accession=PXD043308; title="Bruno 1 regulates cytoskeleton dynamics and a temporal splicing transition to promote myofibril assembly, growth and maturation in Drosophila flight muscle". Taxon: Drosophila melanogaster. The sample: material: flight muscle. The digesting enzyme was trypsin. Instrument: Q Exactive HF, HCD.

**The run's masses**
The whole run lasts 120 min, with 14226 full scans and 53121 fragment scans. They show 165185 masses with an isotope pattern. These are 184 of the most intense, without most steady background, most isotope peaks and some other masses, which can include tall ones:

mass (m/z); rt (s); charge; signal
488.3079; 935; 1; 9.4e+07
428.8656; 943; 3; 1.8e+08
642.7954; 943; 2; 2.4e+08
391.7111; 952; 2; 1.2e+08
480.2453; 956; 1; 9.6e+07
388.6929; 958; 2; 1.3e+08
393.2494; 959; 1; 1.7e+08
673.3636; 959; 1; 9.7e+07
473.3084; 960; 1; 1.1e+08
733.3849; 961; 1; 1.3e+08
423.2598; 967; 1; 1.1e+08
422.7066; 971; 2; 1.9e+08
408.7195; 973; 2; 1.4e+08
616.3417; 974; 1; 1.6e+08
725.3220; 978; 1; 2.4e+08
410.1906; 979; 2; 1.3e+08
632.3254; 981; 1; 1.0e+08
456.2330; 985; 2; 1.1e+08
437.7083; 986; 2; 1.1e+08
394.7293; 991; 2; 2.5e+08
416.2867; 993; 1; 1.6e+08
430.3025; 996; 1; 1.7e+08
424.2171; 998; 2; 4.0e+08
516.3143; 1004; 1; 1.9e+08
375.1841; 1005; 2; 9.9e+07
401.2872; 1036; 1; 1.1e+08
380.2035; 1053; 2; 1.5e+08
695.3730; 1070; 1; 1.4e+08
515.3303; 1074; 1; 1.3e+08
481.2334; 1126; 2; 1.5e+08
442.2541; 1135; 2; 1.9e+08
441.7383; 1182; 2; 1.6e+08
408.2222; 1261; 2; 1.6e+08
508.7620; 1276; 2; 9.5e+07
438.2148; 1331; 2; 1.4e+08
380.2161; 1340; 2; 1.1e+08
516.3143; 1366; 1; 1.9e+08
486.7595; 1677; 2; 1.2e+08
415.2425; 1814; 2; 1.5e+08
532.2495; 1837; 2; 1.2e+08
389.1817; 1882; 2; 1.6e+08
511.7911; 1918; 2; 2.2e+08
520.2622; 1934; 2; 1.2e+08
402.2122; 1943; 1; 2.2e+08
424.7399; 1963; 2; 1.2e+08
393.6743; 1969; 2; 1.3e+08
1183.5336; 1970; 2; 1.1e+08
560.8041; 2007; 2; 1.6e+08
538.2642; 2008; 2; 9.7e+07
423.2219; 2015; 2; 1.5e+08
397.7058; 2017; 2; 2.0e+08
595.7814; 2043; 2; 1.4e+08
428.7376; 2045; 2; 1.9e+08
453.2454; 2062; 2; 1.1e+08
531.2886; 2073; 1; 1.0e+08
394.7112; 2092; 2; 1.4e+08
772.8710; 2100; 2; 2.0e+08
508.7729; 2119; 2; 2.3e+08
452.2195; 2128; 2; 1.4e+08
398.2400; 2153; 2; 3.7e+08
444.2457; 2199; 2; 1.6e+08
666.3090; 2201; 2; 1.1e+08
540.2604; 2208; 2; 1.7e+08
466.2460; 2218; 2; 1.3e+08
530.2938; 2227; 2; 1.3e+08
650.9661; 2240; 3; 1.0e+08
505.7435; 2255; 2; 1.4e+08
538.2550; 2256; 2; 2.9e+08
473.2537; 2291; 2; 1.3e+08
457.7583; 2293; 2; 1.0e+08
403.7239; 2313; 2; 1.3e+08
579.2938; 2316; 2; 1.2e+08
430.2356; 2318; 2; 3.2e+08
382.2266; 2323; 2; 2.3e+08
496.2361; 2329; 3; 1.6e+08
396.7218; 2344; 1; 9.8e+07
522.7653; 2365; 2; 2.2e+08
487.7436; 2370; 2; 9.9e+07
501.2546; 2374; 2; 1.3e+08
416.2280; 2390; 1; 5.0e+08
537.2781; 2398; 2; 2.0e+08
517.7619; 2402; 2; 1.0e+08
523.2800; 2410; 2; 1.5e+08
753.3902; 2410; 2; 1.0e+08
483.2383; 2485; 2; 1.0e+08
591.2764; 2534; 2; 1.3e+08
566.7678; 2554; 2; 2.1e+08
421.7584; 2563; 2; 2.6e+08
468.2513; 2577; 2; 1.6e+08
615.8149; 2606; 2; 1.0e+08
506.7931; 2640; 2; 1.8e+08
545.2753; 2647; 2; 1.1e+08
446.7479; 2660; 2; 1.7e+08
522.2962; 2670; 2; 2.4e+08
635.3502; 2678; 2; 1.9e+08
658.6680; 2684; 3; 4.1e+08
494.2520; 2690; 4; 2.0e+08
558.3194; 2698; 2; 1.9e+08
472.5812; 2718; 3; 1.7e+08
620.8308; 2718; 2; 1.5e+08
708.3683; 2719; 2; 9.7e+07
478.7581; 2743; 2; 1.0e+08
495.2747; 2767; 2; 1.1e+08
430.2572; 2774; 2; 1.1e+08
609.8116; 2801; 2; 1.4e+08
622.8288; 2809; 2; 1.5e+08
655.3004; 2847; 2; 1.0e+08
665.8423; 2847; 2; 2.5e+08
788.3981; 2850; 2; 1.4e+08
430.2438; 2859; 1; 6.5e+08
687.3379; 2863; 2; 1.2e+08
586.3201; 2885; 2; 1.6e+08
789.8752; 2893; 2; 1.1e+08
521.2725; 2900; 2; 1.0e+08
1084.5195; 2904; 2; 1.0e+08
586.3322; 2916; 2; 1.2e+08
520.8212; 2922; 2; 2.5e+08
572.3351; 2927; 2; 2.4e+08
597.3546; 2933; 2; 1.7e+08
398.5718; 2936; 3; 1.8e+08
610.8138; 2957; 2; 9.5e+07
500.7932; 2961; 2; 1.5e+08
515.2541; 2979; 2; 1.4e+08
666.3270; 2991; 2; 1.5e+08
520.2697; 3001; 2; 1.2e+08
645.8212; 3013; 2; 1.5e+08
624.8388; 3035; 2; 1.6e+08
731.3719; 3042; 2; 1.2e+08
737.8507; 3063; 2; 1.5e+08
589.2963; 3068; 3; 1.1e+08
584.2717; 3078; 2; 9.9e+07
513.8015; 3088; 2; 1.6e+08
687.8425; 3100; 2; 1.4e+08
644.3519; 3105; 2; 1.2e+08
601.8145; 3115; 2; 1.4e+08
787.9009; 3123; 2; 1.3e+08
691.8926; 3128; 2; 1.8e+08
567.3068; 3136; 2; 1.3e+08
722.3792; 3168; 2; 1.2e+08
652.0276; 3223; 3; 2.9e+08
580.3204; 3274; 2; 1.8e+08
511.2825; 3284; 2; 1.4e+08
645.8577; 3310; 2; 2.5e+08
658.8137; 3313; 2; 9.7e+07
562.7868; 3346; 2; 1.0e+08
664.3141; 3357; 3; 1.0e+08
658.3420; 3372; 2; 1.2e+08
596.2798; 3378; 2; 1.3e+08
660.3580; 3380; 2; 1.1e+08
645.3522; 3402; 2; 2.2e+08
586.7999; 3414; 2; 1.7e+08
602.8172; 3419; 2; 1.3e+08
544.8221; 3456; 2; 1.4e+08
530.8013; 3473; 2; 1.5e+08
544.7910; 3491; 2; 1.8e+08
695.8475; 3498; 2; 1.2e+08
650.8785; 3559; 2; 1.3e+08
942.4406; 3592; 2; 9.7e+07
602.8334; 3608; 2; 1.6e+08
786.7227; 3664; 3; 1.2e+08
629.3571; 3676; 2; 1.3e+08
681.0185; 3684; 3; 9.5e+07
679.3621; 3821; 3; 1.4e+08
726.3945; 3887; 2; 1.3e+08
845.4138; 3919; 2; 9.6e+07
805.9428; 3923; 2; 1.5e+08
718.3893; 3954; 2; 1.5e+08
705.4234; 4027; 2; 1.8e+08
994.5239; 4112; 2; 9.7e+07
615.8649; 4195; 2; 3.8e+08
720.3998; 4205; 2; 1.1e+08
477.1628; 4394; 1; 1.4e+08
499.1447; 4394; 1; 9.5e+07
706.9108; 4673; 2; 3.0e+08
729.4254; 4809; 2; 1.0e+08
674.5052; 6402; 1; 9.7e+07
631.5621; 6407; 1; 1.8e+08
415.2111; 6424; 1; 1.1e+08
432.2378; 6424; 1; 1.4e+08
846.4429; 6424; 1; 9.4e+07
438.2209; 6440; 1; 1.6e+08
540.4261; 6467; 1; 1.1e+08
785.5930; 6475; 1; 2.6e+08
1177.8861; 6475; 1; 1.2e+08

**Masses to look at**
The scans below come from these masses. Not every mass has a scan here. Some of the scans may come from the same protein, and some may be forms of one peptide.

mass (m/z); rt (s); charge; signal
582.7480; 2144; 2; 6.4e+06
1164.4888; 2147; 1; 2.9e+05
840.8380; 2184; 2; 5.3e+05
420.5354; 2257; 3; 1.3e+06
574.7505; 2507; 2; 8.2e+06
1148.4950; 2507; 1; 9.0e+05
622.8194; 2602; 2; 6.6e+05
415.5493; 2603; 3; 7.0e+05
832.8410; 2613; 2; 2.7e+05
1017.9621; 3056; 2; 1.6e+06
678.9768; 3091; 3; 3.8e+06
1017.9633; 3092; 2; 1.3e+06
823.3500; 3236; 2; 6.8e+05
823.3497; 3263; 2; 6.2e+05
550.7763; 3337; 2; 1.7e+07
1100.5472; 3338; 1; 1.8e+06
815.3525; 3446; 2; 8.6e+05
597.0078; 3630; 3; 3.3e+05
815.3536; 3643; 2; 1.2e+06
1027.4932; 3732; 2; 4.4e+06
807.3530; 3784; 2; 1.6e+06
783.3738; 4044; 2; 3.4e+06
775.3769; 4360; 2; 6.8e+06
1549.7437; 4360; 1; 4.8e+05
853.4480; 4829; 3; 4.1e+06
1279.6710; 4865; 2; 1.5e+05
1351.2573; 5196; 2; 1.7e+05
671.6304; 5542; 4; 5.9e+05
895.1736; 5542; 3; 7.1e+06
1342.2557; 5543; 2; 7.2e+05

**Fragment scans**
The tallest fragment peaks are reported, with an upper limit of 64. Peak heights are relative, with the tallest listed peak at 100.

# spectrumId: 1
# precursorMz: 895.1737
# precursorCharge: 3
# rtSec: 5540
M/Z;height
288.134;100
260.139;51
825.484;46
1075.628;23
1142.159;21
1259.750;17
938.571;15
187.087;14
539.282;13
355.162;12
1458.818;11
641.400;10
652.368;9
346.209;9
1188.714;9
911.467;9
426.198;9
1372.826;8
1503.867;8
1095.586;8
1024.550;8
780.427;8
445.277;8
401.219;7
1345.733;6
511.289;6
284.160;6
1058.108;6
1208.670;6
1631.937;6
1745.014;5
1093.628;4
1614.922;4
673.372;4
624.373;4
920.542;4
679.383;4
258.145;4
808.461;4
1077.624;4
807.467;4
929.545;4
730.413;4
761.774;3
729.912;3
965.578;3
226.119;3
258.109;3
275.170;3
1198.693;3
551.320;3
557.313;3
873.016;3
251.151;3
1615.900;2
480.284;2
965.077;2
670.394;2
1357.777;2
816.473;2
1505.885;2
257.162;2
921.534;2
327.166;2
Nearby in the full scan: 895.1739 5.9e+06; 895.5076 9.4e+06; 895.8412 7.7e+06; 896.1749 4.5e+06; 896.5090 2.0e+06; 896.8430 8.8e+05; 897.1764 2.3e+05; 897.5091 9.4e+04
Fragment assignments: 226.119 -> internal PAG, 251.151 -> internal IH, 257.162 -> y2-H2O, 258.109 -> internal AGE, 258.145 -> y2-NH3, 260.139 -> a2, 275.170 -> y2, 284.160 -> internal SPV, 288.134 -> b2, 346.209 -> y3, 355.162 -> internal PAGE, 401.219 -> b3, 426.198 -> internal PAGEA, 445.277 -> y4, 480.284 -> internal PSPVV, 539.282 -> internal PAGEAL, 551.320 -> internal PSPVVA, 624.373 -> y6-NH3, 641.400 -> y6, 761.774 -> y22(3+), 807.467 -> y8-H2O, 808.461 -> y8-NH3, 816.473 -> y15(2+), 825.484 -> y8, 873.016 -> y16(2+), 921.534 -> y9-NH3, 929.545 -> y17(2+), 938.571 -> y9, 965.077 -> y18(2+), 965.578 -> y18(2+) M+1, 1058.108 -> y20(2+), 1075.628 -> y10, 1093.628 -> y21(2+), 1142.159 -> y22(2+), 1188.714 -> y11, 1198.693 -> y23(2+), 1259.750 -> y12, 1372.826 -> y13, 1503.867 -> y14, 1614.922 -> y15-NH3, 1631.937 -> y15, 1745.014 -> y16
Candidate: TWLPAGEALLQMIAIHLPSPVVAQK
Chance of being right: 0.99
From: Eukaryotic translation elongation factor 2 (eEF2, P13060)

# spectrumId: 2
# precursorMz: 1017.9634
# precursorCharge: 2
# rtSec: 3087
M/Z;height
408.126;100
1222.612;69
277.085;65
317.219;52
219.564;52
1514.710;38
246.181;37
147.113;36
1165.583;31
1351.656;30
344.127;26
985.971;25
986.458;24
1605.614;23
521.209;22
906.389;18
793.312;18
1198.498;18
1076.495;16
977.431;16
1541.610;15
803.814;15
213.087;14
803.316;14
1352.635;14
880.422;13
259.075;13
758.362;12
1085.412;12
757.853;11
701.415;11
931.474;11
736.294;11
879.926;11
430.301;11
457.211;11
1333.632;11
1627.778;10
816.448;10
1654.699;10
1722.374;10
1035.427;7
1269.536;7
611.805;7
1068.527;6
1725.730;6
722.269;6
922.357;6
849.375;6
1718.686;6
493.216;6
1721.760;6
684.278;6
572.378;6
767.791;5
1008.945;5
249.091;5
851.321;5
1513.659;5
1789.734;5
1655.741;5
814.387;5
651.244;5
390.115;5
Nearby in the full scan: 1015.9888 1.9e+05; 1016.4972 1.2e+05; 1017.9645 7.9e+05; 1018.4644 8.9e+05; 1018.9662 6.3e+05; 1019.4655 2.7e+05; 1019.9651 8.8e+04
Fragment assignments: 147.113 -> y1, 213.087 -> b2-CH4SO, 246.181 -> y2, 249.091 -> a2, 259.075 -> b2-H2O, 277.085 -> b2, 317.219 -> y3, 344.127 -> b3-CH4SO, 390.115 -> b3-H2O, 408.126 -> b3, 430.301 -> y4, 457.211 -> b4-CH4SO, 493.216 -> a4, 521.209 -> b4, 572.378 -> y6, 611.805 -> y12(2+), 684.278 -> b5, 701.415 -> y7, 757.853 -> y14(2+), 767.791 -> b13(2+), 803.316 -> b14(2+), 803.814 -> b14(2+) M+1, 814.387 -> y15(2+), 816.448 -> y8, 879.926 -> y16(2+), 880.422 -> y16(2+) M+1, 931.474 -> y9, 1008.945 -> precursor-H2O(2+), 1068.527 -> y10, 1165.583 -> y11, 1222.612 -> y12, 1333.632 -> y13-H2O, 1351.656 -> y13, 1514.710 -> y14, 1541.610 -> b14-CH4SO, 1605.614 -> b14, 1627.778 -> y15, 1654.699 -> b15-CH4SO, 1718.686 -> b15, 1725.730 -> b16-CH4SO, 1789.734 -> b16
Candidate: M[+15.9949]EMLYEGPHDDEAAIAVK
Chance of being right: 0.99
From: Eukaryotic translation elongation factor 2 (eEF2, P13060)

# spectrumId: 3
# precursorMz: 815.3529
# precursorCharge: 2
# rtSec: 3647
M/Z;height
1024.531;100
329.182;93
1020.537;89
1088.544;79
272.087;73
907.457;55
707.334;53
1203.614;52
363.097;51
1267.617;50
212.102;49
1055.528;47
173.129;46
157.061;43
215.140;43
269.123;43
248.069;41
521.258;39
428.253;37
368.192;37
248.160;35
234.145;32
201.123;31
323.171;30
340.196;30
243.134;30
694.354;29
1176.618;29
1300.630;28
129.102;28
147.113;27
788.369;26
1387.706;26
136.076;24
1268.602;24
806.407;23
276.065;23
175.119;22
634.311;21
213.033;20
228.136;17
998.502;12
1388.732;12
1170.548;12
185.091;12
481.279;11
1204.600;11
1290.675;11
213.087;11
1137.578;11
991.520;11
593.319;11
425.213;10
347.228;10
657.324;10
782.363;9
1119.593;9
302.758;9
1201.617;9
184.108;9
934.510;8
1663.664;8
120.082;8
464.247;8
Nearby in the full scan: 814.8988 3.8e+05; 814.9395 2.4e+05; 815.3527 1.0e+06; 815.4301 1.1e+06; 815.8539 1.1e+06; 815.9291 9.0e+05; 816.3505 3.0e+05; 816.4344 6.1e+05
Fragment assignments: 129.102 -> y1-H2O, 136.076 -> Imm-Y, 147.113 -> y1, 234.145 -> y2, 248.069 -> b2, 347.228 -> y3, 363.097 -> b3, 634.311 -> y11(2+), 657.324 -> y5, 788.369 -> y6, 934.510 -> y8-CH4SO, 998.502 -> y8, 1055.528 -> y9, 1170.548 -> y10, 1203.614 -> y11-CH4SO, 1267.617 -> y11
Candidate: SC[+57.0215]DPDGPLMM[+15.9949]YISK
Chance of being right: 0.85
Not ruled out: SC[+57.0215]DPDGPLM[+15.9949]MYISK, 0.10
The fragments leave the site open.
From: Eukaryotic translation elongation factor 2 (eEF2, P13060)

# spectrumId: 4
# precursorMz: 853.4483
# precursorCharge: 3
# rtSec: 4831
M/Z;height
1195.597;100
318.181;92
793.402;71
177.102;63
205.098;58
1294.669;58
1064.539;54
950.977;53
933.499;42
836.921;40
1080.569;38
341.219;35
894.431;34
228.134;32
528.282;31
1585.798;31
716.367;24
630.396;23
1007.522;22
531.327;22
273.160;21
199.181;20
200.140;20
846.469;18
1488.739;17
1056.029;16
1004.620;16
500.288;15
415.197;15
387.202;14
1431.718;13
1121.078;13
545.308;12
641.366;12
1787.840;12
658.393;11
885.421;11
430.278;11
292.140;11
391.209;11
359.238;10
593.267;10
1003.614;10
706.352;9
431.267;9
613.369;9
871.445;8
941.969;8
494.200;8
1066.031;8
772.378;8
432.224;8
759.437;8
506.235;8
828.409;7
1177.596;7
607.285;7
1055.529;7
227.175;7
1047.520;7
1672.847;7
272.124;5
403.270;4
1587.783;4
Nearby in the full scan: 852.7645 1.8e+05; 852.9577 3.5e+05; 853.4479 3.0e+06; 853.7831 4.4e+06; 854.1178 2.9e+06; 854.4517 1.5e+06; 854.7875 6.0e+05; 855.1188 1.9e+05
Fragment assignments: 177.102 -> a2, 199.181 -> internal LI-CO, 200.140 -> internal IN-CO, 205.098 -> b2, 227.175 -> internal LI, 228.134 -> internal IN, 292.140 -> internal PGH, 318.181 -> b3, 341.219 -> internal LIN, 359.238 -> y3, 391.209 -> internal PGHV, 403.270 -> a4, 430.278 -> y4, 431.267 -> b4, 506.235 -> internal PGHVD, 528.282 -> b5-NH3, 531.327 -> y5, 545.308 -> b5, 613.369 -> y6-NH3, 630.396 -> y6, 641.366 -> b6-NH3, 658.393 -> b6, 716.367 -> y13(2+), 759.437 -> y7, 793.402 -> y15(2+), 828.409 -> y16-NH3(2+), 836.921 -> y16(2+), 846.469 -> y8, 885.421 -> y17-H2O(2+), 894.431 -> y17(2+), 933.499 -> y9, 941.969 -> y18-H2O(2+), 950.977 -> y18(2+), 1007.522 -> y19(2+), 1055.529 -> y20-H2O(2+), 1056.029 -> b20-H2O(2+), 1064.539 -> y20(2+), 1080.569 -> y10, 1121.078 -> y21(2+), 1177.596 -> y11-H2O, 1195.597 -> y11, 1294.669 -> y12, 1431.718 -> y13, 1488.739 -> y14, 1585.798 -> y15, 1672.847 -> y16, 1787.840 -> y17
Candidate: GFLINLIDSPGHVDFSSEVTAALR
Chance of being right: 0.99
From: Eukaryotic translation elongation factor 2 (eEF2, P13060)

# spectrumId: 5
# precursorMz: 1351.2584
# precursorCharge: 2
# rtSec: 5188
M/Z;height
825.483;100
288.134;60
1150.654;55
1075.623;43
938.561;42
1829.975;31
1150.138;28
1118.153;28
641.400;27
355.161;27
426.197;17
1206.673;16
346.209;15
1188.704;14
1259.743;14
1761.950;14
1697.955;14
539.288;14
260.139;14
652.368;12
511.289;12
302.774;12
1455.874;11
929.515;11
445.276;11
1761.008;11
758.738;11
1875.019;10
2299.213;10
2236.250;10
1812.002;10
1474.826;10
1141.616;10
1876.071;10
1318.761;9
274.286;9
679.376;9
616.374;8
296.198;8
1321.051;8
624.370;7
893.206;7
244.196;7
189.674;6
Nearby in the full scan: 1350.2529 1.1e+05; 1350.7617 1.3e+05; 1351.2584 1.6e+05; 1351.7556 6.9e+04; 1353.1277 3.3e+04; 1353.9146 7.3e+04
Fragment assignments: 260.139 -> a2, 288.134 -> b2, 296.198 -> internal PVV, 346.209 -> y3, 355.161 -> internal PAGE, 426.197 -> internal PAGEA, 445.276 -> y4, 624.370 -> y6-NH3, 641.400 -> y6, 825.483 -> y8, 929.515 -> b17-NH3(2+), 938.561 -> y9, 1075.623 -> y10, 1118.153 -> y22-CH4SO(2+), 1141.616 -> y22-NH3(2+), 1150.138 -> y22(2+), 1188.704 -> y11, 1206.673 -> y23(2+), 1259.743 -> y12, 1455.874 -> y14-CH4SO, 1761.008 -> y16, 1761.950 -> b16, 1875.019 -> b17
Candidate: TWLPAGEALLQM[+15.9949]IAIHLPSPVVAQK as its M+2 isotope
Chance of being right: 0.90
From: Eukaryotic translation elongation factor 2 (eEF2, P13060)

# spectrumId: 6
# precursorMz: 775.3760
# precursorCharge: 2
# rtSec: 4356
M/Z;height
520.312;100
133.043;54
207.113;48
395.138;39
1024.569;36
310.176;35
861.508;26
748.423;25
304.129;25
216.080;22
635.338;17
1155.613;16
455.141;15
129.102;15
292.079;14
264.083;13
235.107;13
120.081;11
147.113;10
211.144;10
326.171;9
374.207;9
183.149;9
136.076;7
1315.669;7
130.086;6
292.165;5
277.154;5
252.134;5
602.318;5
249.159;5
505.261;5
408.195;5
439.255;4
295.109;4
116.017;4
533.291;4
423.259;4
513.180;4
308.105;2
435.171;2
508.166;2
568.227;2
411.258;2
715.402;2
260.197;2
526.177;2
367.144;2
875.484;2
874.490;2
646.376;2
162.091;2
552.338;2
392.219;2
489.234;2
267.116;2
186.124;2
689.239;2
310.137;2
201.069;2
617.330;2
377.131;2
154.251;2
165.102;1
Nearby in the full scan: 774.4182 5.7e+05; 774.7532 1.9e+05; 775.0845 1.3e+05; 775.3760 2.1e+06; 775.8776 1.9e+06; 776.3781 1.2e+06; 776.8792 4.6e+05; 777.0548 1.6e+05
Fragment assignments: 120.081 -> Imm-F, 129.102 -> y1-H2O, 130.086 -> y1-NH3, 133.043 -> Imm-C(cam), 136.076 -> Imm-Y, 147.113 -> y1, 183.149 -> internal PI-CO, 207.113 -> a2, 211.144 -> internal PI, 235.107 -> b2, 249.159 -> internal YI-CO, 264.083 -> internal C[+57.0215]M-CO, 267.116 -> internal MY-CO, 277.154 -> internal YI, 292.079 -> internal C[+57.0215]M, 292.165 -> y2-H2O, 295.109 -> internal MY, 308.105 -> internal FC[+57.0215], 310.176 -> y2, 326.171 -> internal LDP, 367.144 -> a3, 374.207 -> internal PIY, 377.131 -> b3-H2O, 395.138 -> b3, 408.195 -> internal MYI, 423.259 -> y3, 439.255 -> internal ILDP, 455.141 -> internal C[+57.0215]MY, 489.234 -> internal DPIY, 505.261 -> internal YILD, 508.166 -> b4-H2O, 520.312 -> y4, 526.177 -> b4, 568.227 -> internal C[+57.0215]MYI, 617.330 -> y5-H2O, 635.338 -> y5, 689.239 -> b5, 748.423 -> y6, 861.508 -> y7, 1024.569 -> y8, 1155.613 -> y9
Candidate: SFC[+57.0215]MYILDPIYK
Chance of being right: 0.99
From: Eukaryotic translation elongation factor 2 (eEF2, P13060)

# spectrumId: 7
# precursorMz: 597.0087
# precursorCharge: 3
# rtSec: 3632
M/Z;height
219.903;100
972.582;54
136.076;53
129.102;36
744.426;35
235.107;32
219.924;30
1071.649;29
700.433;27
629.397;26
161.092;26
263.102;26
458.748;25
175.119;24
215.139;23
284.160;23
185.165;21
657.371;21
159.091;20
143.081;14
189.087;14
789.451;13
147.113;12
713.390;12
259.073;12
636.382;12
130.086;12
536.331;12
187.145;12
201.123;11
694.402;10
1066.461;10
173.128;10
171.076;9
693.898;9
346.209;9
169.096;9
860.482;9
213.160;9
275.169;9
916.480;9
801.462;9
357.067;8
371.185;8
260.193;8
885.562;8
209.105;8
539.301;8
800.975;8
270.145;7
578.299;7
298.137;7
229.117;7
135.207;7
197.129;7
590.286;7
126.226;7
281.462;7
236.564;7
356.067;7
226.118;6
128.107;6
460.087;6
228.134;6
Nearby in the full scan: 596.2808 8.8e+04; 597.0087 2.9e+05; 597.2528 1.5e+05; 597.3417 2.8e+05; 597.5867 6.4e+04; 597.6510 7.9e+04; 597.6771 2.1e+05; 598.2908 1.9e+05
Fragment assignments: 129.102 -> y1-H2O, 130.086 -> y1-NH3, 147.113 -> y1, 161.092 -> a2, 171.076 -> b2-H2O, 189.087 -> b2, 201.123 -> y2-NH3, 275.169 -> y3, 284.160 -> b3-H2O, 346.209 -> y4, 536.331 -> y11(2+), 629.397 -> y7, 636.382 -> y13(2+), 693.898 -> y14(2+), 694.402 -> y14(2+) M+1, 700.433 -> y8, 713.390 -> b14-H2O(2+), 744.426 -> y15(2+), 800.975 -> y16(2+), 885.562 -> y9, 972.582 -> y10, 1071.649 -> y11
Candidate: STLTDSLVSK[+57.0215]AGIIAGAK
Chance of being right: 0.90
From: Eukaryotic translation elongation factor 2 (eEF2, P13060)

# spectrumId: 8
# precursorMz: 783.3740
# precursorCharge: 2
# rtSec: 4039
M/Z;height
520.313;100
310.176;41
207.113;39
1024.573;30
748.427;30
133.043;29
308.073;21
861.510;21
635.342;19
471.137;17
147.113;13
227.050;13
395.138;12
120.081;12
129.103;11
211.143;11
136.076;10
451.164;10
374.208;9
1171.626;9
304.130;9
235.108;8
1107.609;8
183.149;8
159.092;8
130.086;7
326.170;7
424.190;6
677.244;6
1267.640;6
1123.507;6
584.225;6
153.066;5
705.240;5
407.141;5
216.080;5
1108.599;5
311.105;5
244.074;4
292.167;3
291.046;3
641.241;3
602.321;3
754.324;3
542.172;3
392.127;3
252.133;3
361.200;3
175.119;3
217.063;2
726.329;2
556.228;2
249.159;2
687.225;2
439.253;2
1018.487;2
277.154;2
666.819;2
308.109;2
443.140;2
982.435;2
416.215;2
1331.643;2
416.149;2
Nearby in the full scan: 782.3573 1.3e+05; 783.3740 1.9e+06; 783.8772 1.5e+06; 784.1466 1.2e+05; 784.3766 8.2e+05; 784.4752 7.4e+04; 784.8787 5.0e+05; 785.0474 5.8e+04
Relative to scan 6, the neutral mass is about 16.00 Da heavier. The peaks in common include scan 6's b3, y1, y2, y4, y5, y6, y7 and y8. Moved by the same mass: scan 6's b4 to 542.172, b5 to 705.240.
Fragment assignments: 120.081 -> Imm-F, 129.103 -> y1-H2O, 130.086 -> y1-NH3, 133.043 -> Imm-C(cam), 136.076 -> Imm-Y, 147.113 -> y1, 183.149 -> internal PI-CO, 207.113 -> a2, 211.143 -> internal PI, 235.108 -> b2, 249.159 -> internal YI-CO, 277.154 -> internal YI, 292.167 -> y2-H2O, 308.073 -> internal C[+57.0215]M[+15.9949], 308.109 -> internal FC[+57.0215], 310.176 -> y2, 311.105 -> internal M[+15.9949]Y, 326.170 -> internal LDP, 374.208 -> internal PIY, 395.138 -> b3, 424.190 -> internal M[+15.9949]YI, 439.253 -> internal ILDP, 471.137 -> internal C[+57.0215]M[+15.9949]Y, 520.313 -> y4, 542.172 -> b4, 584.225 -> internal C[+57.0215]M[+15.9949]YI, 635.342 -> y5, 641.241 -> b5-CH4SO, 677.244 -> a5, 687.225 -> b5-H2O, 705.240 -> b5, 748.427 -> y6, 754.324 -> b6-CH4SO, 861.510 -> y7, 982.435 -> b8-CH4SO, 1024.573 -> y8, 1107.609 -> y9-CH4SO, 1267.640 -> y10-CH4SO, 1331.643 -> y10
Candidate: SFC[+57.0215]M[+15.9949]YILDPIYK
Chance of being right: 0.99
From: Eukaryotic translation elongation factor 2 (eEF2, P13060)

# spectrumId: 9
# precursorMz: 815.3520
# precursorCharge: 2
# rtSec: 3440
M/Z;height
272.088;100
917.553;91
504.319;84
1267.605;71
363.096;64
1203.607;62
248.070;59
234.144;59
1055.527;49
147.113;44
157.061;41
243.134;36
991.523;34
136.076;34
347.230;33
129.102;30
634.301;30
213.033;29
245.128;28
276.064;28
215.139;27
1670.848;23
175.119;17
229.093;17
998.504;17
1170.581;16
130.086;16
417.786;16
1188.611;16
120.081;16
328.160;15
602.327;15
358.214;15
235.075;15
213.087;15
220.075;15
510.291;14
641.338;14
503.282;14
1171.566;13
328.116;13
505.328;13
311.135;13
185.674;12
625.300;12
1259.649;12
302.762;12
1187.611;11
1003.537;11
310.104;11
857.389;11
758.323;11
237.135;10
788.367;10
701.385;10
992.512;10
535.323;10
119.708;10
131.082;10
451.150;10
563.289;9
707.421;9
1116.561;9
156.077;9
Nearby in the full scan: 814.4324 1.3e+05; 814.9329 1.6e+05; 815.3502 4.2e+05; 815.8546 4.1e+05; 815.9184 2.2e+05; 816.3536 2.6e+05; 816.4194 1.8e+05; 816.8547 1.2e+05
Same precursor as scan 3, but 3 min earlier. A modification may sit on another residue here, which would move the fragments between the two sites. Shared peaks include that scan's y1, y2, y3, y6, y8, y9, y11 and y11(2+).
Fragment assignments: 129.102 -> y1-H2O, 130.086 -> y1-NH3, 136.076 -> Imm-Y, 147.113 -> y1, 220.075 -> a2, 234.144 -> y2, 248.070 -> b2, 328.116 -> internal DPD, 347.230 -> y3, 363.096 -> b3, 510.291 -> y4, 625.300 -> y11-H2O(2+), 634.301 -> y11(2+), 641.338 -> y5, 788.367 -> y6, 991.523 -> y9-CH4SO, 998.504 -> y8, 1055.527 -> y9, 1203.607 -> y11-CH4SO, 1267.605 -> y11
Candidate: SC[+57.0215]DPDGPLM[+15.9949]MYISK
Chance of being right: 0.95
From: Eukaryotic translation elongation factor 2 (eEF2, P13060)

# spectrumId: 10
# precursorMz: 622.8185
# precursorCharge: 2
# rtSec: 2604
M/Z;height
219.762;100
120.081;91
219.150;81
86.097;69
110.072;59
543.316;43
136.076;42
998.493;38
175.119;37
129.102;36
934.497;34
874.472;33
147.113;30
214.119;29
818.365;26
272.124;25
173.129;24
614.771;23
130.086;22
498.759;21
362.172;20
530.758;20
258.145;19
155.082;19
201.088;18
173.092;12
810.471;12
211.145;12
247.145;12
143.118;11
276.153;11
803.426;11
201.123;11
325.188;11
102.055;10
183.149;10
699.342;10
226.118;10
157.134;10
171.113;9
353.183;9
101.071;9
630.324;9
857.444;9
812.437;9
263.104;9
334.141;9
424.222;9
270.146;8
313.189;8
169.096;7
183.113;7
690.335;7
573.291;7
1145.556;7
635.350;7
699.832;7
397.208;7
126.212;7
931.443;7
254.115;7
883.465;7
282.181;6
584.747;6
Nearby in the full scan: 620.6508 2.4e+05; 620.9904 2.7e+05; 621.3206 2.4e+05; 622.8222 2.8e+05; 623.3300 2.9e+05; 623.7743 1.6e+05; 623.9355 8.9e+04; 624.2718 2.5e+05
Fragment assignments: 86.097 -> Imm-L/I, 120.081 -> Imm-F, 129.102 -> y1-H2O, 130.086 -> y1-NH3, 136.076 -> Imm-Y, 147.113 -> y1, 219.150 -> a2, 247.145 -> b2, 334.141 -> internal FDA, 362.172 -> b3, 573.291 -> y9(2+), 635.350 -> y5-CH4SO, 699.342 -> y5, 812.437 -> y6, 883.465 -> y7, 934.497 -> y8-CH4SO, 998.493 -> y8, 1145.556 -> y9
Candidate: VFDAIM[+15.9949]NYKK
Chance of being right: 0.99
From: Eukaryotic translation elongation factor 2 (eEF2, P13060)

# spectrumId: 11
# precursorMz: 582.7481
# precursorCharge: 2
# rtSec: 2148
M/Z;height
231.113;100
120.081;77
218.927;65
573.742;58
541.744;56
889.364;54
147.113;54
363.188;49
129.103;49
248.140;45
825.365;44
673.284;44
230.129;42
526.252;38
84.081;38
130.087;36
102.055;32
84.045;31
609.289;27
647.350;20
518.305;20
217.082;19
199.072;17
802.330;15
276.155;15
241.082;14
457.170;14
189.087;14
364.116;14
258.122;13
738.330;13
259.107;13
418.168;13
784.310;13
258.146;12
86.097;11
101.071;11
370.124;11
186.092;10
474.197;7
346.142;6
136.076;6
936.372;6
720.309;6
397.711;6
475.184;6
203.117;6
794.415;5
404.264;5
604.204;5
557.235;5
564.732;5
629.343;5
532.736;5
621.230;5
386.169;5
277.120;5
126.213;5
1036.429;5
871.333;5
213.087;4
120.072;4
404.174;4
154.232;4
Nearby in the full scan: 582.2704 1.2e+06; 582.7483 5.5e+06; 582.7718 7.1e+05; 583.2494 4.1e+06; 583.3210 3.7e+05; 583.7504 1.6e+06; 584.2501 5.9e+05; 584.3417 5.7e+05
Fragment assignments: 84.045 -> Imm-E-H2O, 84.081 -> Imm-K-NH3, 101.071 -> a1, 102.055 -> Imm-E, 120.081 -> Imm-F, 129.103 -> y1-H2O, 130.087 -> y1-NH3, 136.076 -> Imm-Y, 147.113 -> y1, 189.087 -> internal SE-CO, 199.072 -> internal SE-H2O, 217.082 -> internal SE, 248.140 -> a2, 258.122 -> b2-H2O, 258.146 -> y2-H2O, 259.107 -> b2-NH3, 276.155 -> y2, 346.142 -> b3-NH3, 363.188 -> y3, 364.116 -> internal SEM[+15.9949], 474.197 -> b4-H2O, 475.184 -> b4-NH3, 526.252 -> y4, 573.742 -> precursor-H2O(2+), 609.289 -> y5-CH4SO, 621.230 -> b5-H2O, 673.284 -> y5, 738.330 -> y6-CH4SO, 802.330 -> y6, 825.365 -> y7-CH4SO, 871.333 -> b7-H2O, 889.364 -> y7, 1036.429 -> y8
Candidate: QFSEM[+15.9949]YSEK
Chance of being right: 0.99
From: Eukaryotic translation elongation factor 2 (eEF2, P13060)

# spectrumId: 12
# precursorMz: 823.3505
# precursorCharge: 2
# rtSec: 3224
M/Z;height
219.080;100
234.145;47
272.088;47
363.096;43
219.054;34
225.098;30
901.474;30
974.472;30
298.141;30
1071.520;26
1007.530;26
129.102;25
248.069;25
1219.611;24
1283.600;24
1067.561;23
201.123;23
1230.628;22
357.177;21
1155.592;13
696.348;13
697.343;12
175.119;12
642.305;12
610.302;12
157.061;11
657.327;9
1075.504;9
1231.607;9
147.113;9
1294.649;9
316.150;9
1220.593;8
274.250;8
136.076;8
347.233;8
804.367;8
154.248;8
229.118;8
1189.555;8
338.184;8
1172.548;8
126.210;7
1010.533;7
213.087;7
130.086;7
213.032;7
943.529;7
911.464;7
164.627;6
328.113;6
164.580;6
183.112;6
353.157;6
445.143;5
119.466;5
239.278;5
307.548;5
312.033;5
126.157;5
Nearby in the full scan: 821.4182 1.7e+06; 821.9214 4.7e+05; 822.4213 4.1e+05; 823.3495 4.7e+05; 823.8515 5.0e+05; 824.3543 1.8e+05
Relative to scan 3, the neutral mass is about 16.00 Da heavier. Shared peaks include scan 3's b2, b3, y1, y2 and y5. Moved by the same mass, divided by the ion's charge: scan 3's y6 to 804.367, y9 to 1071.520, y11 to 1283.600, y11(2+) to 642.305.
Fragment assignments: 129.102 -> y1-H2O, 130.086 -> y1-NH3, 136.076 -> Imm-Y, 147.113 -> y1, 234.145 -> y2, 248.069 -> b2, 328.113 -> internal DPD, 363.096 -> b3, 610.302 -> y11-CH4SO(2+), 642.305 -> y11(2+), 657.327 -> y5, 804.367 -> y6, 1071.520 -> y9, 1283.600 -> y11
Candidate: SC[+57.0215]DPDGPLM[+15.9949]M[+15.9949]YISK
Chance of being right: 0.99
From: Eukaryotic translation elongation factor 2 (eEF2, P13060)

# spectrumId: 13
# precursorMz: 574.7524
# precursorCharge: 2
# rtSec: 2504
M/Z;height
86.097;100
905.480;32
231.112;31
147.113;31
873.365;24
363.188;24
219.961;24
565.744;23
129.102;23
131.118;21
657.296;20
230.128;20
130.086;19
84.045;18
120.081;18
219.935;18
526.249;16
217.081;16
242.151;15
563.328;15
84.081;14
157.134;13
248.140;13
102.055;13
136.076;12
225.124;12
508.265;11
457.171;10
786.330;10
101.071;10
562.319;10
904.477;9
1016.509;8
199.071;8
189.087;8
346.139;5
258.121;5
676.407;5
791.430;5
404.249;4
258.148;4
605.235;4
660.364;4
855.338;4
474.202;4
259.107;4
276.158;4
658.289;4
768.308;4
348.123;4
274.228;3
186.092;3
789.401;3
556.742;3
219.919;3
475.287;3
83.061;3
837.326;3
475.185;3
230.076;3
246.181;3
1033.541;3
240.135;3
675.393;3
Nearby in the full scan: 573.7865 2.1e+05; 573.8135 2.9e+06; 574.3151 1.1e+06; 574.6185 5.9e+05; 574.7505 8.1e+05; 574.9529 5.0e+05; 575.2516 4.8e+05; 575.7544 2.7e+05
Against scan 11, this peptide measures about 15.99 Da lighter. The peaks in common include that scan's y1, y2, y3 and y4. Moved by the same mass: that scan's y5 to 657.296, y6 to 786.330, y7 to 873.365.
Fragment assignments: 84.045 -> Imm-E-H2O, 84.081 -> Imm-K-NH3, 101.071 -> a1, 102.055 -> Imm-E, 120.081 -> Imm-F, 129.102 -> y1-H2O, 130.086 -> y1-NH3, 136.076 -> Imm-Y, 147.113 -> y1, 248.140 -> a2, 258.121 -> b2-H2O, 258.148 -> y2-H2O, 259.107 -> b2-NH3, 276.158 -> y2, 346.139 -> b3-NH3, 348.123 -> internal SEM, 363.188 -> y3, 474.202 -> b4-H2O, 475.185 -> b4-NH3, 526.249 -> y4, 565.744 -> precursor-H2O(2+), 605.235 -> b5-H2O, 657.296 -> y5, 768.308 -> b6-H2O, 786.330 -> y6, 855.338 -> b7-H2O, 873.365 -> y7
Candidate: QFSEMYSEK
Chance of being right: 0.99
From: Eukaryotic translation elongation factor 2 (eEF2, P13060)
Likely also present: IQNDISASGLK, 2+, precursor 573.31. Ions: 242.151 -> b2, 404.249 -> y4, 475.287 -> y5, 562.319 -> y6, 904.477 -> y9

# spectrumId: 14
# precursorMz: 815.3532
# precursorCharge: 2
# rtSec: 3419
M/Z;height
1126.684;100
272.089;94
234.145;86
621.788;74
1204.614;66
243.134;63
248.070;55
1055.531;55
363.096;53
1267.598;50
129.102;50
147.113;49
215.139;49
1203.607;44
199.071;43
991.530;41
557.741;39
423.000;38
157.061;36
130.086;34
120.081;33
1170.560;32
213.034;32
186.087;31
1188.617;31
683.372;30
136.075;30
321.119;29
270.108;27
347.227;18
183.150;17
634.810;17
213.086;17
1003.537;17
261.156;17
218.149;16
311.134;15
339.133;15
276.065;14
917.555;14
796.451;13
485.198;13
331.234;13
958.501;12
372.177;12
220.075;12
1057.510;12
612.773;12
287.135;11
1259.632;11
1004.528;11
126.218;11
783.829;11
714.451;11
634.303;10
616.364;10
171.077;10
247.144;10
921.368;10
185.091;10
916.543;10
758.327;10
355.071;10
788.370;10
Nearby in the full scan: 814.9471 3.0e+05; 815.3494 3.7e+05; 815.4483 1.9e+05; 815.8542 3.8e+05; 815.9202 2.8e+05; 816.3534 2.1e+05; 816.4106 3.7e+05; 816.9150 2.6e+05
The same precursor as scan 3, but 4 min earlier. A modification may sit on another residue here, which would move the fragments between the two sites. The peaks in common include that scan's y1, y2, y3, y6, y9, y10, y11 and y11(2+).
Fragment assignments: 129.102 -> y1-H2O, 130.086 -> y1-NH3, 136.075 -> Imm-Y, 147.113 -> y1, 220.075 -> a2, 234.145 -> y2, 248.070 -> b2, 270.108 -> internal PDG, 347.227 -> y3, 363.096 -> b3, 634.303 -> y11(2+), 788.370 -> y6, 991.530 -> y9-CH4SO, 1055.531 -> y9, 1170.560 -> y10, 1203.607 -> y11-CH4SO, 1267.598 -> y11
Candidate: SC[+57.0215]DPDGPLM[+15.9949]MYISK
Chance of being right: 0.50
Not ruled out: SC[+57.0215]DPDGPLMM[+15.9949]YISK, 0.50
The fragments leave the site open.
From: Eukaryotic translation elongation factor 2 (eEF2, P13060)
Likely also present: QGTSEPLTTAQAIIAK, 2+, precursor 814.95. Ions: 186.087 -> b2, 218.149 -> y2, 287.135 -> b3, 331.234 -> y3, 714.451 -> y7, 916.543 -> y9, 1126.684 -> y11

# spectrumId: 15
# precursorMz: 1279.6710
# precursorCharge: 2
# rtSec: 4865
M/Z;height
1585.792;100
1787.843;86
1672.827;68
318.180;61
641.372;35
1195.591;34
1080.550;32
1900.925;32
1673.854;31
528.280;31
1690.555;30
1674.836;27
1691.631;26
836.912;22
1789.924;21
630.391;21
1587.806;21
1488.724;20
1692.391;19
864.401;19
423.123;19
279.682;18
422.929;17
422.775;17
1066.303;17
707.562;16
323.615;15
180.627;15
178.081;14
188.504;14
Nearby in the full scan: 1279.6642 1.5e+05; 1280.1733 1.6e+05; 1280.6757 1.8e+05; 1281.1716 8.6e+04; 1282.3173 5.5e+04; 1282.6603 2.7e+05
Same neutral mass as scan 4, in a different charge state. Recurring here: scan 4's y6, y10, y11, y14, y15, y16, y16(2+) and y17.
Fragment assignments: 318.180 -> b3, 528.280 -> b5-NH3, 630.391 -> y6, 641.372 -> b6-NH3, 836.912 -> y16(2+), 1080.550 -> y10, 1195.591 -> y11, 1488.724 -> y14, 1585.792 -> y15, 1672.827 -> y16, 1787.843 -> y17, 1900.925 -> y18
Candidate: GFLINLIDSPGHVDFSSEVTAALR
Chance of being right: 0.90
From: Eukaryotic translation elongation factor 2 (eEF2, P13060)

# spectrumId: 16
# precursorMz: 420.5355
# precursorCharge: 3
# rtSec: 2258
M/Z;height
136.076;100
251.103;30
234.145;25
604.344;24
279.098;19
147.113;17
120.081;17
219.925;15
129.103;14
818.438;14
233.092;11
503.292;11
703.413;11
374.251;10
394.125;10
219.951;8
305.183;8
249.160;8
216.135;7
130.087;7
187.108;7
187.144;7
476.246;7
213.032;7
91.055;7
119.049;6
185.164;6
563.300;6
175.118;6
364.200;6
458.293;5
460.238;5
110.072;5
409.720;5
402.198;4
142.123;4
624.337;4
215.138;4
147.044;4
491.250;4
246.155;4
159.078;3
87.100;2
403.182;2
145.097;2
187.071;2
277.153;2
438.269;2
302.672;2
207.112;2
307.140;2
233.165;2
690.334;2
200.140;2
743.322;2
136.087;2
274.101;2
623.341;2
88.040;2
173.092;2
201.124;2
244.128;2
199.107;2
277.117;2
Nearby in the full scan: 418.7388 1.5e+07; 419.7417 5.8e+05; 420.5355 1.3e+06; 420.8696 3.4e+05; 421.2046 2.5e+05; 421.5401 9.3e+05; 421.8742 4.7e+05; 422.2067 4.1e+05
Fragment assignments: 88.040 -> Imm-D, 129.103 -> y1-H2O, 130.087 -> y1-NH3, 136.076 -> Imm-Y, 147.113 -> y1, 201.124 -> internal VT, 251.103 -> a2, 279.098 -> b2, 302.672 -> y5(2+), 374.251 -> y3, 394.125 -> internal DYD, 409.720 -> y7(2+), 491.250 -> y8(2+), 503.292 -> y4, 604.344 -> y5, 703.413 -> y6, 818.438 -> y7
Candidate: YDYDVTEARK
Chance of being right: 0.99
From: Eukaryotic translation elongation factor 2 (eEF2, P13060)

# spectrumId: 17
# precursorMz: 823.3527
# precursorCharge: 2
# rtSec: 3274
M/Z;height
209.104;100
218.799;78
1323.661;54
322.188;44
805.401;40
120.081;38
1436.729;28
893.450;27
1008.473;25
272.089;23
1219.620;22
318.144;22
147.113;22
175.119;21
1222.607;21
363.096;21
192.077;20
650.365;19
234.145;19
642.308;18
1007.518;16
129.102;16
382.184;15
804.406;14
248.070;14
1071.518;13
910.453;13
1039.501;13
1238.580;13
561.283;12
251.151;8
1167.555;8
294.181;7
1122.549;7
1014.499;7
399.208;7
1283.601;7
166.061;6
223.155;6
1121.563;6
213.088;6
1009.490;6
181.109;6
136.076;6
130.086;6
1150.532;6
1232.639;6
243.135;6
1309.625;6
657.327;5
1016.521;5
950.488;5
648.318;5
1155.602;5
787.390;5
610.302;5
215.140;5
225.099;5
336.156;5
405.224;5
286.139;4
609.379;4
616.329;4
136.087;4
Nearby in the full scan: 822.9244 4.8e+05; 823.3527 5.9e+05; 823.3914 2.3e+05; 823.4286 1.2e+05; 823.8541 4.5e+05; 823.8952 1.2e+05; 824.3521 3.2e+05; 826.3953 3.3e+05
The same precursor as scan 12. The peaks in common include that scan's b2, b3, y1, y2, y5, y9, y11 and y11(2+).
Fragment assignments: 129.102 -> y1-H2O, 130.086 -> y1-NH3, 136.076 -> Imm-Y, 147.113 -> y1, 234.145 -> y2, 248.070 -> b2, 363.096 -> b3, 610.302 -> y11-CH4SO(2+), 642.308 -> y11(2+), 657.327 -> y5, 1007.518 -> y9-CH4SO, 1014.499 -> y8, 1071.518 -> y9, 1122.549 -> y10-CH4SO, 1283.601 -> y11
Candidate: SC[+57.0215]DPDGPLM[+15.9949]M[+15.9949]YISK
Chance of being right: 0.90
From: Eukaryotic translation elongation factor 2 (eEF2, P13060)

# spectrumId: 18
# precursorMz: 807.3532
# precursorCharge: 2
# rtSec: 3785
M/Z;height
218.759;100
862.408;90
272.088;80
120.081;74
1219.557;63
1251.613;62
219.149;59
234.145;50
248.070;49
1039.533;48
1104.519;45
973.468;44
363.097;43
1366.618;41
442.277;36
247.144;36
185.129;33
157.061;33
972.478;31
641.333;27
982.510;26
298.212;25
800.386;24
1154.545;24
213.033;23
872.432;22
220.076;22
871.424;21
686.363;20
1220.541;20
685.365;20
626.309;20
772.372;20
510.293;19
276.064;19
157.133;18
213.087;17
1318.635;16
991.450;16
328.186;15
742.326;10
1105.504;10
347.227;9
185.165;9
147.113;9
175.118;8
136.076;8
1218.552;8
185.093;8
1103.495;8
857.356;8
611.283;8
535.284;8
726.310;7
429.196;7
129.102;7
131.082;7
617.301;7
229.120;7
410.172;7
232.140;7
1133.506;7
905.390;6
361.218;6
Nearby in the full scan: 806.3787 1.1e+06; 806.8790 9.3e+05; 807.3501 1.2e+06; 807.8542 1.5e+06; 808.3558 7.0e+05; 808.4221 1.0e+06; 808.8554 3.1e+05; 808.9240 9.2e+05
Compared with scan 9, this peptide measures about 16.00 Da lighter. The peaks in common include scan 9's b2, b3, y1, y2, y3, y4 and y5. Shifted by that mass, divided by the ion's charge: scan 9's y6 to 772.372, y8 to 982.510, y9 to 1039.533, y11 to 1251.613, y11(2+) to 626.309.
Fragment assignments: 129.102 -> y1-H2O, 136.076 -> Imm-Y, 147.113 -> y1, 220.076 -> a2, 234.145 -> y2, 248.070 -> b2, 347.227 -> y3, 363.097 -> b3, 510.293 -> y4, 611.283 -> internal PDGPLM, 617.301 -> y11-H2O(2+), 626.309 -> y11(2+), 641.333 -> y5, 772.372 -> y6, 982.510 -> y8, 1039.533 -> y9, 1251.613 -> y11
Candidate: SC[+57.0215]DPDGPLMMYISK
Chance of being right: 0.99
From: Eukaryotic translation elongation factor 2 (eEF2, P13060)
Likely also present: VFFDMTADNEPLGR, 2+, precursor 806.38. Ions: 175.118 -> y1, 232.140 -> y2, 247.144 -> b2, 442.277 -> y4, 685.365 -> y6, 800.386 -> y7, 871.424 -> y8, 972.478 -> y9

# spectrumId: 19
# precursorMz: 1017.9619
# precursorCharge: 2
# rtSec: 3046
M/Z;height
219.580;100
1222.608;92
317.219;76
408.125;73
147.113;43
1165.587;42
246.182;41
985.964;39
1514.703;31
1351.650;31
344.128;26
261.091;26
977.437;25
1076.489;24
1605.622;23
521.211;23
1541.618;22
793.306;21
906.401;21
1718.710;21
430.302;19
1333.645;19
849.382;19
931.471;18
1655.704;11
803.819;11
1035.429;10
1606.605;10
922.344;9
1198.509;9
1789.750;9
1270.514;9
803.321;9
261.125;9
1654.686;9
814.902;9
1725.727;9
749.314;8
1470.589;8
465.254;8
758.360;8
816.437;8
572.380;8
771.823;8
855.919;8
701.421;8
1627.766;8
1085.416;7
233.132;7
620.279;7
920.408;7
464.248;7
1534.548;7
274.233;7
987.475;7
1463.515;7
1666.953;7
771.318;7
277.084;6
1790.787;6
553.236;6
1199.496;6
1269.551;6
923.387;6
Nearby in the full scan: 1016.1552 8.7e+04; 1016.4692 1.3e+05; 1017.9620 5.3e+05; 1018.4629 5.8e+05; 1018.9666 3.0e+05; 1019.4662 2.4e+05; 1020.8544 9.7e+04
The same precursor as scan 2. A modification may sit on another residue here, which would move the fragments between the two sites. The peaks in common include that scan's y4, y6, y7, y9, y11, y12, y13 and y14.
Fragment assignments: 147.113 -> y1, 233.132 -> internal M[+15.9949]L-CO, 246.182 -> y2, 261.091 -> b2, 261.125 -> internal M[+15.9949]L, 277.084 -> internal EM[+15.9949], 317.219 -> y3, 344.128 -> b3-CH4SO, 408.125 -> b3, 430.302 -> y4, 521.211 -> b4, 553.236 -> internal EM[+15.9949]LY, 572.380 -> y6, 620.279 -> b5-CH4SO, 701.421 -> y7, 749.314 -> b6-CH4SO, 803.321 -> b14(2+), 803.819 -> b14(2+) M+1, 931.471 -> y9, 985.964 -> precursor-CH4SO(2+), 1165.587 -> y11, 1222.608 -> y12, 1270.514 -> b11-CH4SO, 1333.645 -> y13-H2O, 1351.650 -> y13, 1470.589 -> b13-CH4SO, 1514.703 -> y14, 1541.618 -> b14-CH4SO, 1605.622 -> b14, 1718.710 -> b15, 1789.750 -> b16
Candidate: MEM[+15.9949]LYEGPHDDEAAIAVK
Chance of being right: 0.90
Not ruled out: M[+15.9949]EMLYEGPHDDEAAIAVK, 0.05
The fragments leave the site open.
From: Eukaryotic translation elongation factor 2 (eEF2, P13060)

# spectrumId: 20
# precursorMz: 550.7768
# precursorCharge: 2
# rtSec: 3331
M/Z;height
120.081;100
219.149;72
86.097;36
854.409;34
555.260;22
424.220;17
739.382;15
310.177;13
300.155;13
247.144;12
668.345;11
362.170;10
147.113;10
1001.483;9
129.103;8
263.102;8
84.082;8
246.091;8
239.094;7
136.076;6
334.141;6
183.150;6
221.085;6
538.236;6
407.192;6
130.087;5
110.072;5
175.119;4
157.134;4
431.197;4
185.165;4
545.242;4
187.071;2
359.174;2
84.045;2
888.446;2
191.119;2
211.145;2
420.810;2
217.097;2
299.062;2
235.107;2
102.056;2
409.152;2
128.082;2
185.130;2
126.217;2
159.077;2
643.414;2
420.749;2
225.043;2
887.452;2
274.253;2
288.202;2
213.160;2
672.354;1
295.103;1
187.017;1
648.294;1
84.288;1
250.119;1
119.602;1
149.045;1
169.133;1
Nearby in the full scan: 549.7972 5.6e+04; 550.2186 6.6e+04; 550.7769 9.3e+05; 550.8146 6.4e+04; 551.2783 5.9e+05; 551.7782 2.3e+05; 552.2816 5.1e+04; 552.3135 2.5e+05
Compared with scan 10, the neutral mass is about 144.08 Da lighter. The peaks in common include scan 10's b2, b3 and y1. Moved by the same mass: that scan's y5 to 555.260 (y4 here), y6 to 668.345 (y5 here), y7 to 739.382 (y6 here), y8 to 854.409 (y7 here), y9 to 1001.483 (y8 here).
Fragment assignments: 84.082 -> Imm-K-NH3, 86.097 -> Imm-L/I, 120.081 -> Imm-F, 129.103 -> y1-H2O, 130.087 -> y1-NH3, 136.076 -> Imm-Y, 147.113 -> y1, 157.134 -> internal AI-CO, 159.077 -> internal DA-CO, 185.130 -> internal AI, 187.071 -> internal DA, 219.149 -> a2, 235.107 -> internal FD-CO, 246.091 -> internal MN, 247.144 -> b2, 263.102 -> internal FD, 300.155 -> internal DAI, 310.177 -> y2, 334.141 -> internal FDA, 359.174 -> internal IMN, 362.170 -> b3, 407.192 -> y3-NH3, 409.152 -> internal MNY, 424.220 -> y3, 431.197 -> internal DAIM, 538.236 -> y4-NH3, 555.260 -> y4, 668.345 -> y5, 739.382 -> y6, 854.409 -> y7, 1001.483 -> y8
Candidate: VFDAIMNYK
Chance of being right: 0.99
From: Eukaryotic translation elongation factor 2 (eEF2, P13060)

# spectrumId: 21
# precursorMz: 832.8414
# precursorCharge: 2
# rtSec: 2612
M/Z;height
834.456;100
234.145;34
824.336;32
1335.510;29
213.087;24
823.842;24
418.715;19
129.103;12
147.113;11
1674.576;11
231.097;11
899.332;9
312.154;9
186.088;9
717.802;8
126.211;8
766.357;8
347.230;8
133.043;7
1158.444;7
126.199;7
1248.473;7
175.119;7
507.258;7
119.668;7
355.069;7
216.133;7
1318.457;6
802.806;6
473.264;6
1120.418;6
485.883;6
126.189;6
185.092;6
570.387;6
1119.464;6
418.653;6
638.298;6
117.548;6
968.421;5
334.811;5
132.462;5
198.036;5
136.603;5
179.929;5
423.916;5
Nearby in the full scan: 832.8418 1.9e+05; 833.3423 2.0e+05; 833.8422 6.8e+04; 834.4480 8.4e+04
Fragment assignments: 129.103 -> y1-H2O, 133.043 -> Imm-C(cam), 147.113 -> y1, 213.087 -> b2-H2O, 216.133 -> y2-H2O, 231.097 -> b2, 234.145 -> y2, 312.154 -> b3-H2O, 347.230 -> y3, 507.258 -> y4, 638.298 -> y5, 717.802 -> y12(2+), 766.357 -> y6, 823.842 -> precursor-H2O(2+), 824.336 -> precursor-NH3(2+), 899.332 -> b8, 968.421 -> y8, 1119.464 -> y9, 1158.444 -> b10, 1248.473 -> y10, 1318.457 -> b11, 1335.510 -> y11
Candidate: ETVSEESDQMC[+57.0215]LSK and a sodium ion in place of a proton (+21.982 Da), position not fixed by the fragments
Chance of being right: 0.90
From: Eukaryotic translation elongation factor 2 (eEF2, P13060)

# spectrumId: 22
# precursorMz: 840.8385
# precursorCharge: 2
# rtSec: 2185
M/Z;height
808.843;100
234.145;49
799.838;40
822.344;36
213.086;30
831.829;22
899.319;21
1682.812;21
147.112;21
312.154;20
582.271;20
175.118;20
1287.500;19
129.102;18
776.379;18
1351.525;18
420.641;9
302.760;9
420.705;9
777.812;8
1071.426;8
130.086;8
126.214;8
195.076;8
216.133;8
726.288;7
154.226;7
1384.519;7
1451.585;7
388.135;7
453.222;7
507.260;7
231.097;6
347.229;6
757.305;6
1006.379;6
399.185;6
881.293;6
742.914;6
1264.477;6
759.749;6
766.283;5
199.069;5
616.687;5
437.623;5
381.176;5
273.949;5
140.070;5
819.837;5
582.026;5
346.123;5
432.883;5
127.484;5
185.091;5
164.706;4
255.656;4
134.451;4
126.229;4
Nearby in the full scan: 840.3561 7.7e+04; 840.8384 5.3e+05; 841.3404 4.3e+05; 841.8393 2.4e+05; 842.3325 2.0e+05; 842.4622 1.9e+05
Against scan 21, the neutral mass is about 15.99 Da heavier. Recurring here: that scan's b2, b8, y1, y2, y3 and y4. Shifted by that mass: that scan's y10 to 1264.477, y11 to 1351.525.
Fragment assignments: 129.102 -> y1-H2O, 130.086 -> y1-NH3, 147.112 -> y1, 213.086 -> b2-H2O, 216.133 -> y2-H2O, 231.097 -> b2, 234.145 -> y2, 312.154 -> b3-H2O, 346.123 -> internal SEE, 347.229 -> y3, 399.185 -> b4-H2O, 507.260 -> y4, 808.843 -> precursor-CH4SO(2+), 831.829 -> precursor-H2O(2+), 899.319 -> b8, 1006.379 -> y8, 1264.477 -> y10, 1351.525 -> y11
Candidate: ETVSEESDQM[+15.9949]C[+57.0215]LSK and a sodium ion in place of a proton (+21.982 Da), position not fixed by the fragments
Chance of being right: 0.90
From: Eukaryotic translation elongation factor 2 (eEF2, P13060)

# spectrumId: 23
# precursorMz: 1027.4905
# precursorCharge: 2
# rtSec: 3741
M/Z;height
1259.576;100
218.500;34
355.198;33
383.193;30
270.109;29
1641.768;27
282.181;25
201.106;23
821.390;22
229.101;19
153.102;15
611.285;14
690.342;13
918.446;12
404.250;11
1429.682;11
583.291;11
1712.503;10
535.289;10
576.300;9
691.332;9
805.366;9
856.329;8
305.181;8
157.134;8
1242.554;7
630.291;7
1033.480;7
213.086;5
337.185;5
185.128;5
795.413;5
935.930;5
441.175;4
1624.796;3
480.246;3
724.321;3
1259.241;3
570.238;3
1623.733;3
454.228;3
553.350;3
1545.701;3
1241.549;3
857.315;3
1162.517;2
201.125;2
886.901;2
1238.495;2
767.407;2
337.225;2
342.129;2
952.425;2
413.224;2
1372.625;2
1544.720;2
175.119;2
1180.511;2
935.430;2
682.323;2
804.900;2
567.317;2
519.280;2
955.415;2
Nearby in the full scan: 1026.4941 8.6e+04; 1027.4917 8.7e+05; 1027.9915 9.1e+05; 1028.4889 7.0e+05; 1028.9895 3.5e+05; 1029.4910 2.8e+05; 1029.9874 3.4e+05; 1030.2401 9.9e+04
Fragment assignments: 157.134 -> a2, 185.128 -> b2, 201.106 -> internal PM-CO, 201.125 -> y2-NH3, 213.086 -> internal PD, 229.101 -> internal PM, 270.109 -> internal PDG, 282.181 -> b3, 305.181 -> y3, 342.129 -> internal PED, 383.193 -> internal PDGL, 404.250 -> y4, 413.224 -> b4, 480.246 -> internal PDGLP, 519.280 -> y5, 570.238 -> internal PEDID, 576.300 -> y6, 611.285 -> internal PMPDGL, 630.291 -> y12(2+), 682.323 -> b7, 690.342 -> y7, 767.407 -> a8, 795.413 -> b8, 805.366 -> y8, 821.390 -> y16(2+), 886.901 -> y17(2+), 918.446 -> y9, 935.430 -> y18(2+), 1033.480 -> y10, 1162.517 -> y11, 1241.549 -> y12-H2O, 1242.554 -> y12-NH3, 1259.576 -> y12, 1429.682 -> y14, 1544.720 -> y15, 1623.733 -> y16-H2O, 1641.768 -> y16
Candidate: ALPMPDGLPEDIDNGDVSAK
Chance of being right: 0.99
From: Eukaryotic translation elongation factor 2 (eEF2, P13060)

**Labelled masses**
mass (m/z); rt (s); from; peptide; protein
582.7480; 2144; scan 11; QFSEM[+15.9949]YSEK; eEF2
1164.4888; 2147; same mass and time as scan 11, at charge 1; QFSEM[+15.9949]YSEK; eEF2
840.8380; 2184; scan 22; ETVSEESDQM[+15.9949]C[+57.0215]LSK + a sodium ion in place of a proton (+21.982 Da) (site open); eEF2
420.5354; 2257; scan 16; YDYDVTEARK; eEF2
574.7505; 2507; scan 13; QFSEMYSEK; eEF2
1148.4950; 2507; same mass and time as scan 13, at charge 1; QFSEMYSEK; eEF2
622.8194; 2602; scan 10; VFDAIM[+15.9949]NYKK; eEF2
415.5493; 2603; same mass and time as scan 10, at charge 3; VFDAIM[+15.9949]NYKK; eEF2
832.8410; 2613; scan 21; ETVSEESDQMC[+57.0215]LSK with a sodium ion in place of a proton (+21.982 Da) (unlocalised); eEF2
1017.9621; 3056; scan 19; MEM[+15.9949]LYEGPHDDEAAIAVK (site uncertain); eEF2
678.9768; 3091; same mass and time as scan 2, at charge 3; M[+15.9949]EMLYEGPHDDEAAIAVK; eEF2
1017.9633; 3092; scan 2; M[+15.9949]EMLYEGPHDDEAAIAVK; eEF2
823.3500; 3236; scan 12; SC[+57.0215]DPDGPLM[+15.9949]M[+15.9949]YISK; eEF2
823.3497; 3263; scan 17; SC[+57.0215]DPDGPLM[+15.9949]M[+15.9949]YISK; eEF2
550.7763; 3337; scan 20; VFDAIMNYK; eEF2
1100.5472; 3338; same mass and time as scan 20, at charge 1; VFDAIMNYK; eEF2
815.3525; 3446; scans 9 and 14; SC[+57.0215]DPDGPLM[+15.9949]MYISK; eEF2
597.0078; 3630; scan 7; STLTDSLVSK[+57.0215]AGIIAGAK; eEF2
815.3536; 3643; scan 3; SC[+57.0215]DPDGPLMM[+15.9949]YISK (site uncertain); eEF2
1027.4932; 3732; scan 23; ALPMPDGLPEDIDNGDVSAK; eEF2
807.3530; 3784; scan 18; SC[+57.0215]DPDGPLMMYISK; eEF2
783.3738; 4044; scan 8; SFC[+57.0215]M[+15.9949]YILDPIYK; eEF2
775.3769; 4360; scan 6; SFC[+57.0215]MYILDPIYK; eEF2
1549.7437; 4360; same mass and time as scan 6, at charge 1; SFC[+57.0215]MYILDPIYK; eEF2
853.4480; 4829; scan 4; GFLINLIDSPGHVDFSSEVTAALR; eEF2
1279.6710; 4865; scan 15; GFLINLIDSPGHVDFSSEVTAALR; eEF2
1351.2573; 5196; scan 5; TWLPAGEALLQM[+15.9949]IAIHLPSPVVAQK as its M+2 isotope; eEF2
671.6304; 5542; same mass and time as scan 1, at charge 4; TWLPAGEALLQMIAIHLPSPVVAQK; eEF2
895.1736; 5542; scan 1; TWLPAGEALLQMIAIHLPSPVVAQK; eEF2
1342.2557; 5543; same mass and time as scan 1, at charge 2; TWLPAGEALLQMIAIHLPSPVVAQK; eEF2

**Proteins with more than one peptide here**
- Scans 1, 2, 3, 4, 5, 6, 7, 8, 9, 10, 11, 12, 13, 14, 15, 16, 17, 18, 19, 20, 21, 22 and 23: 12 peptides of Eukaryotic translation elongation factor 2 (eEF2, P13060). These scans cover residues 33-50, 101-124, 230-238, 274-295, 328-352, 355-386, 567-580, 592-611 and 625-634 of its 844 residues.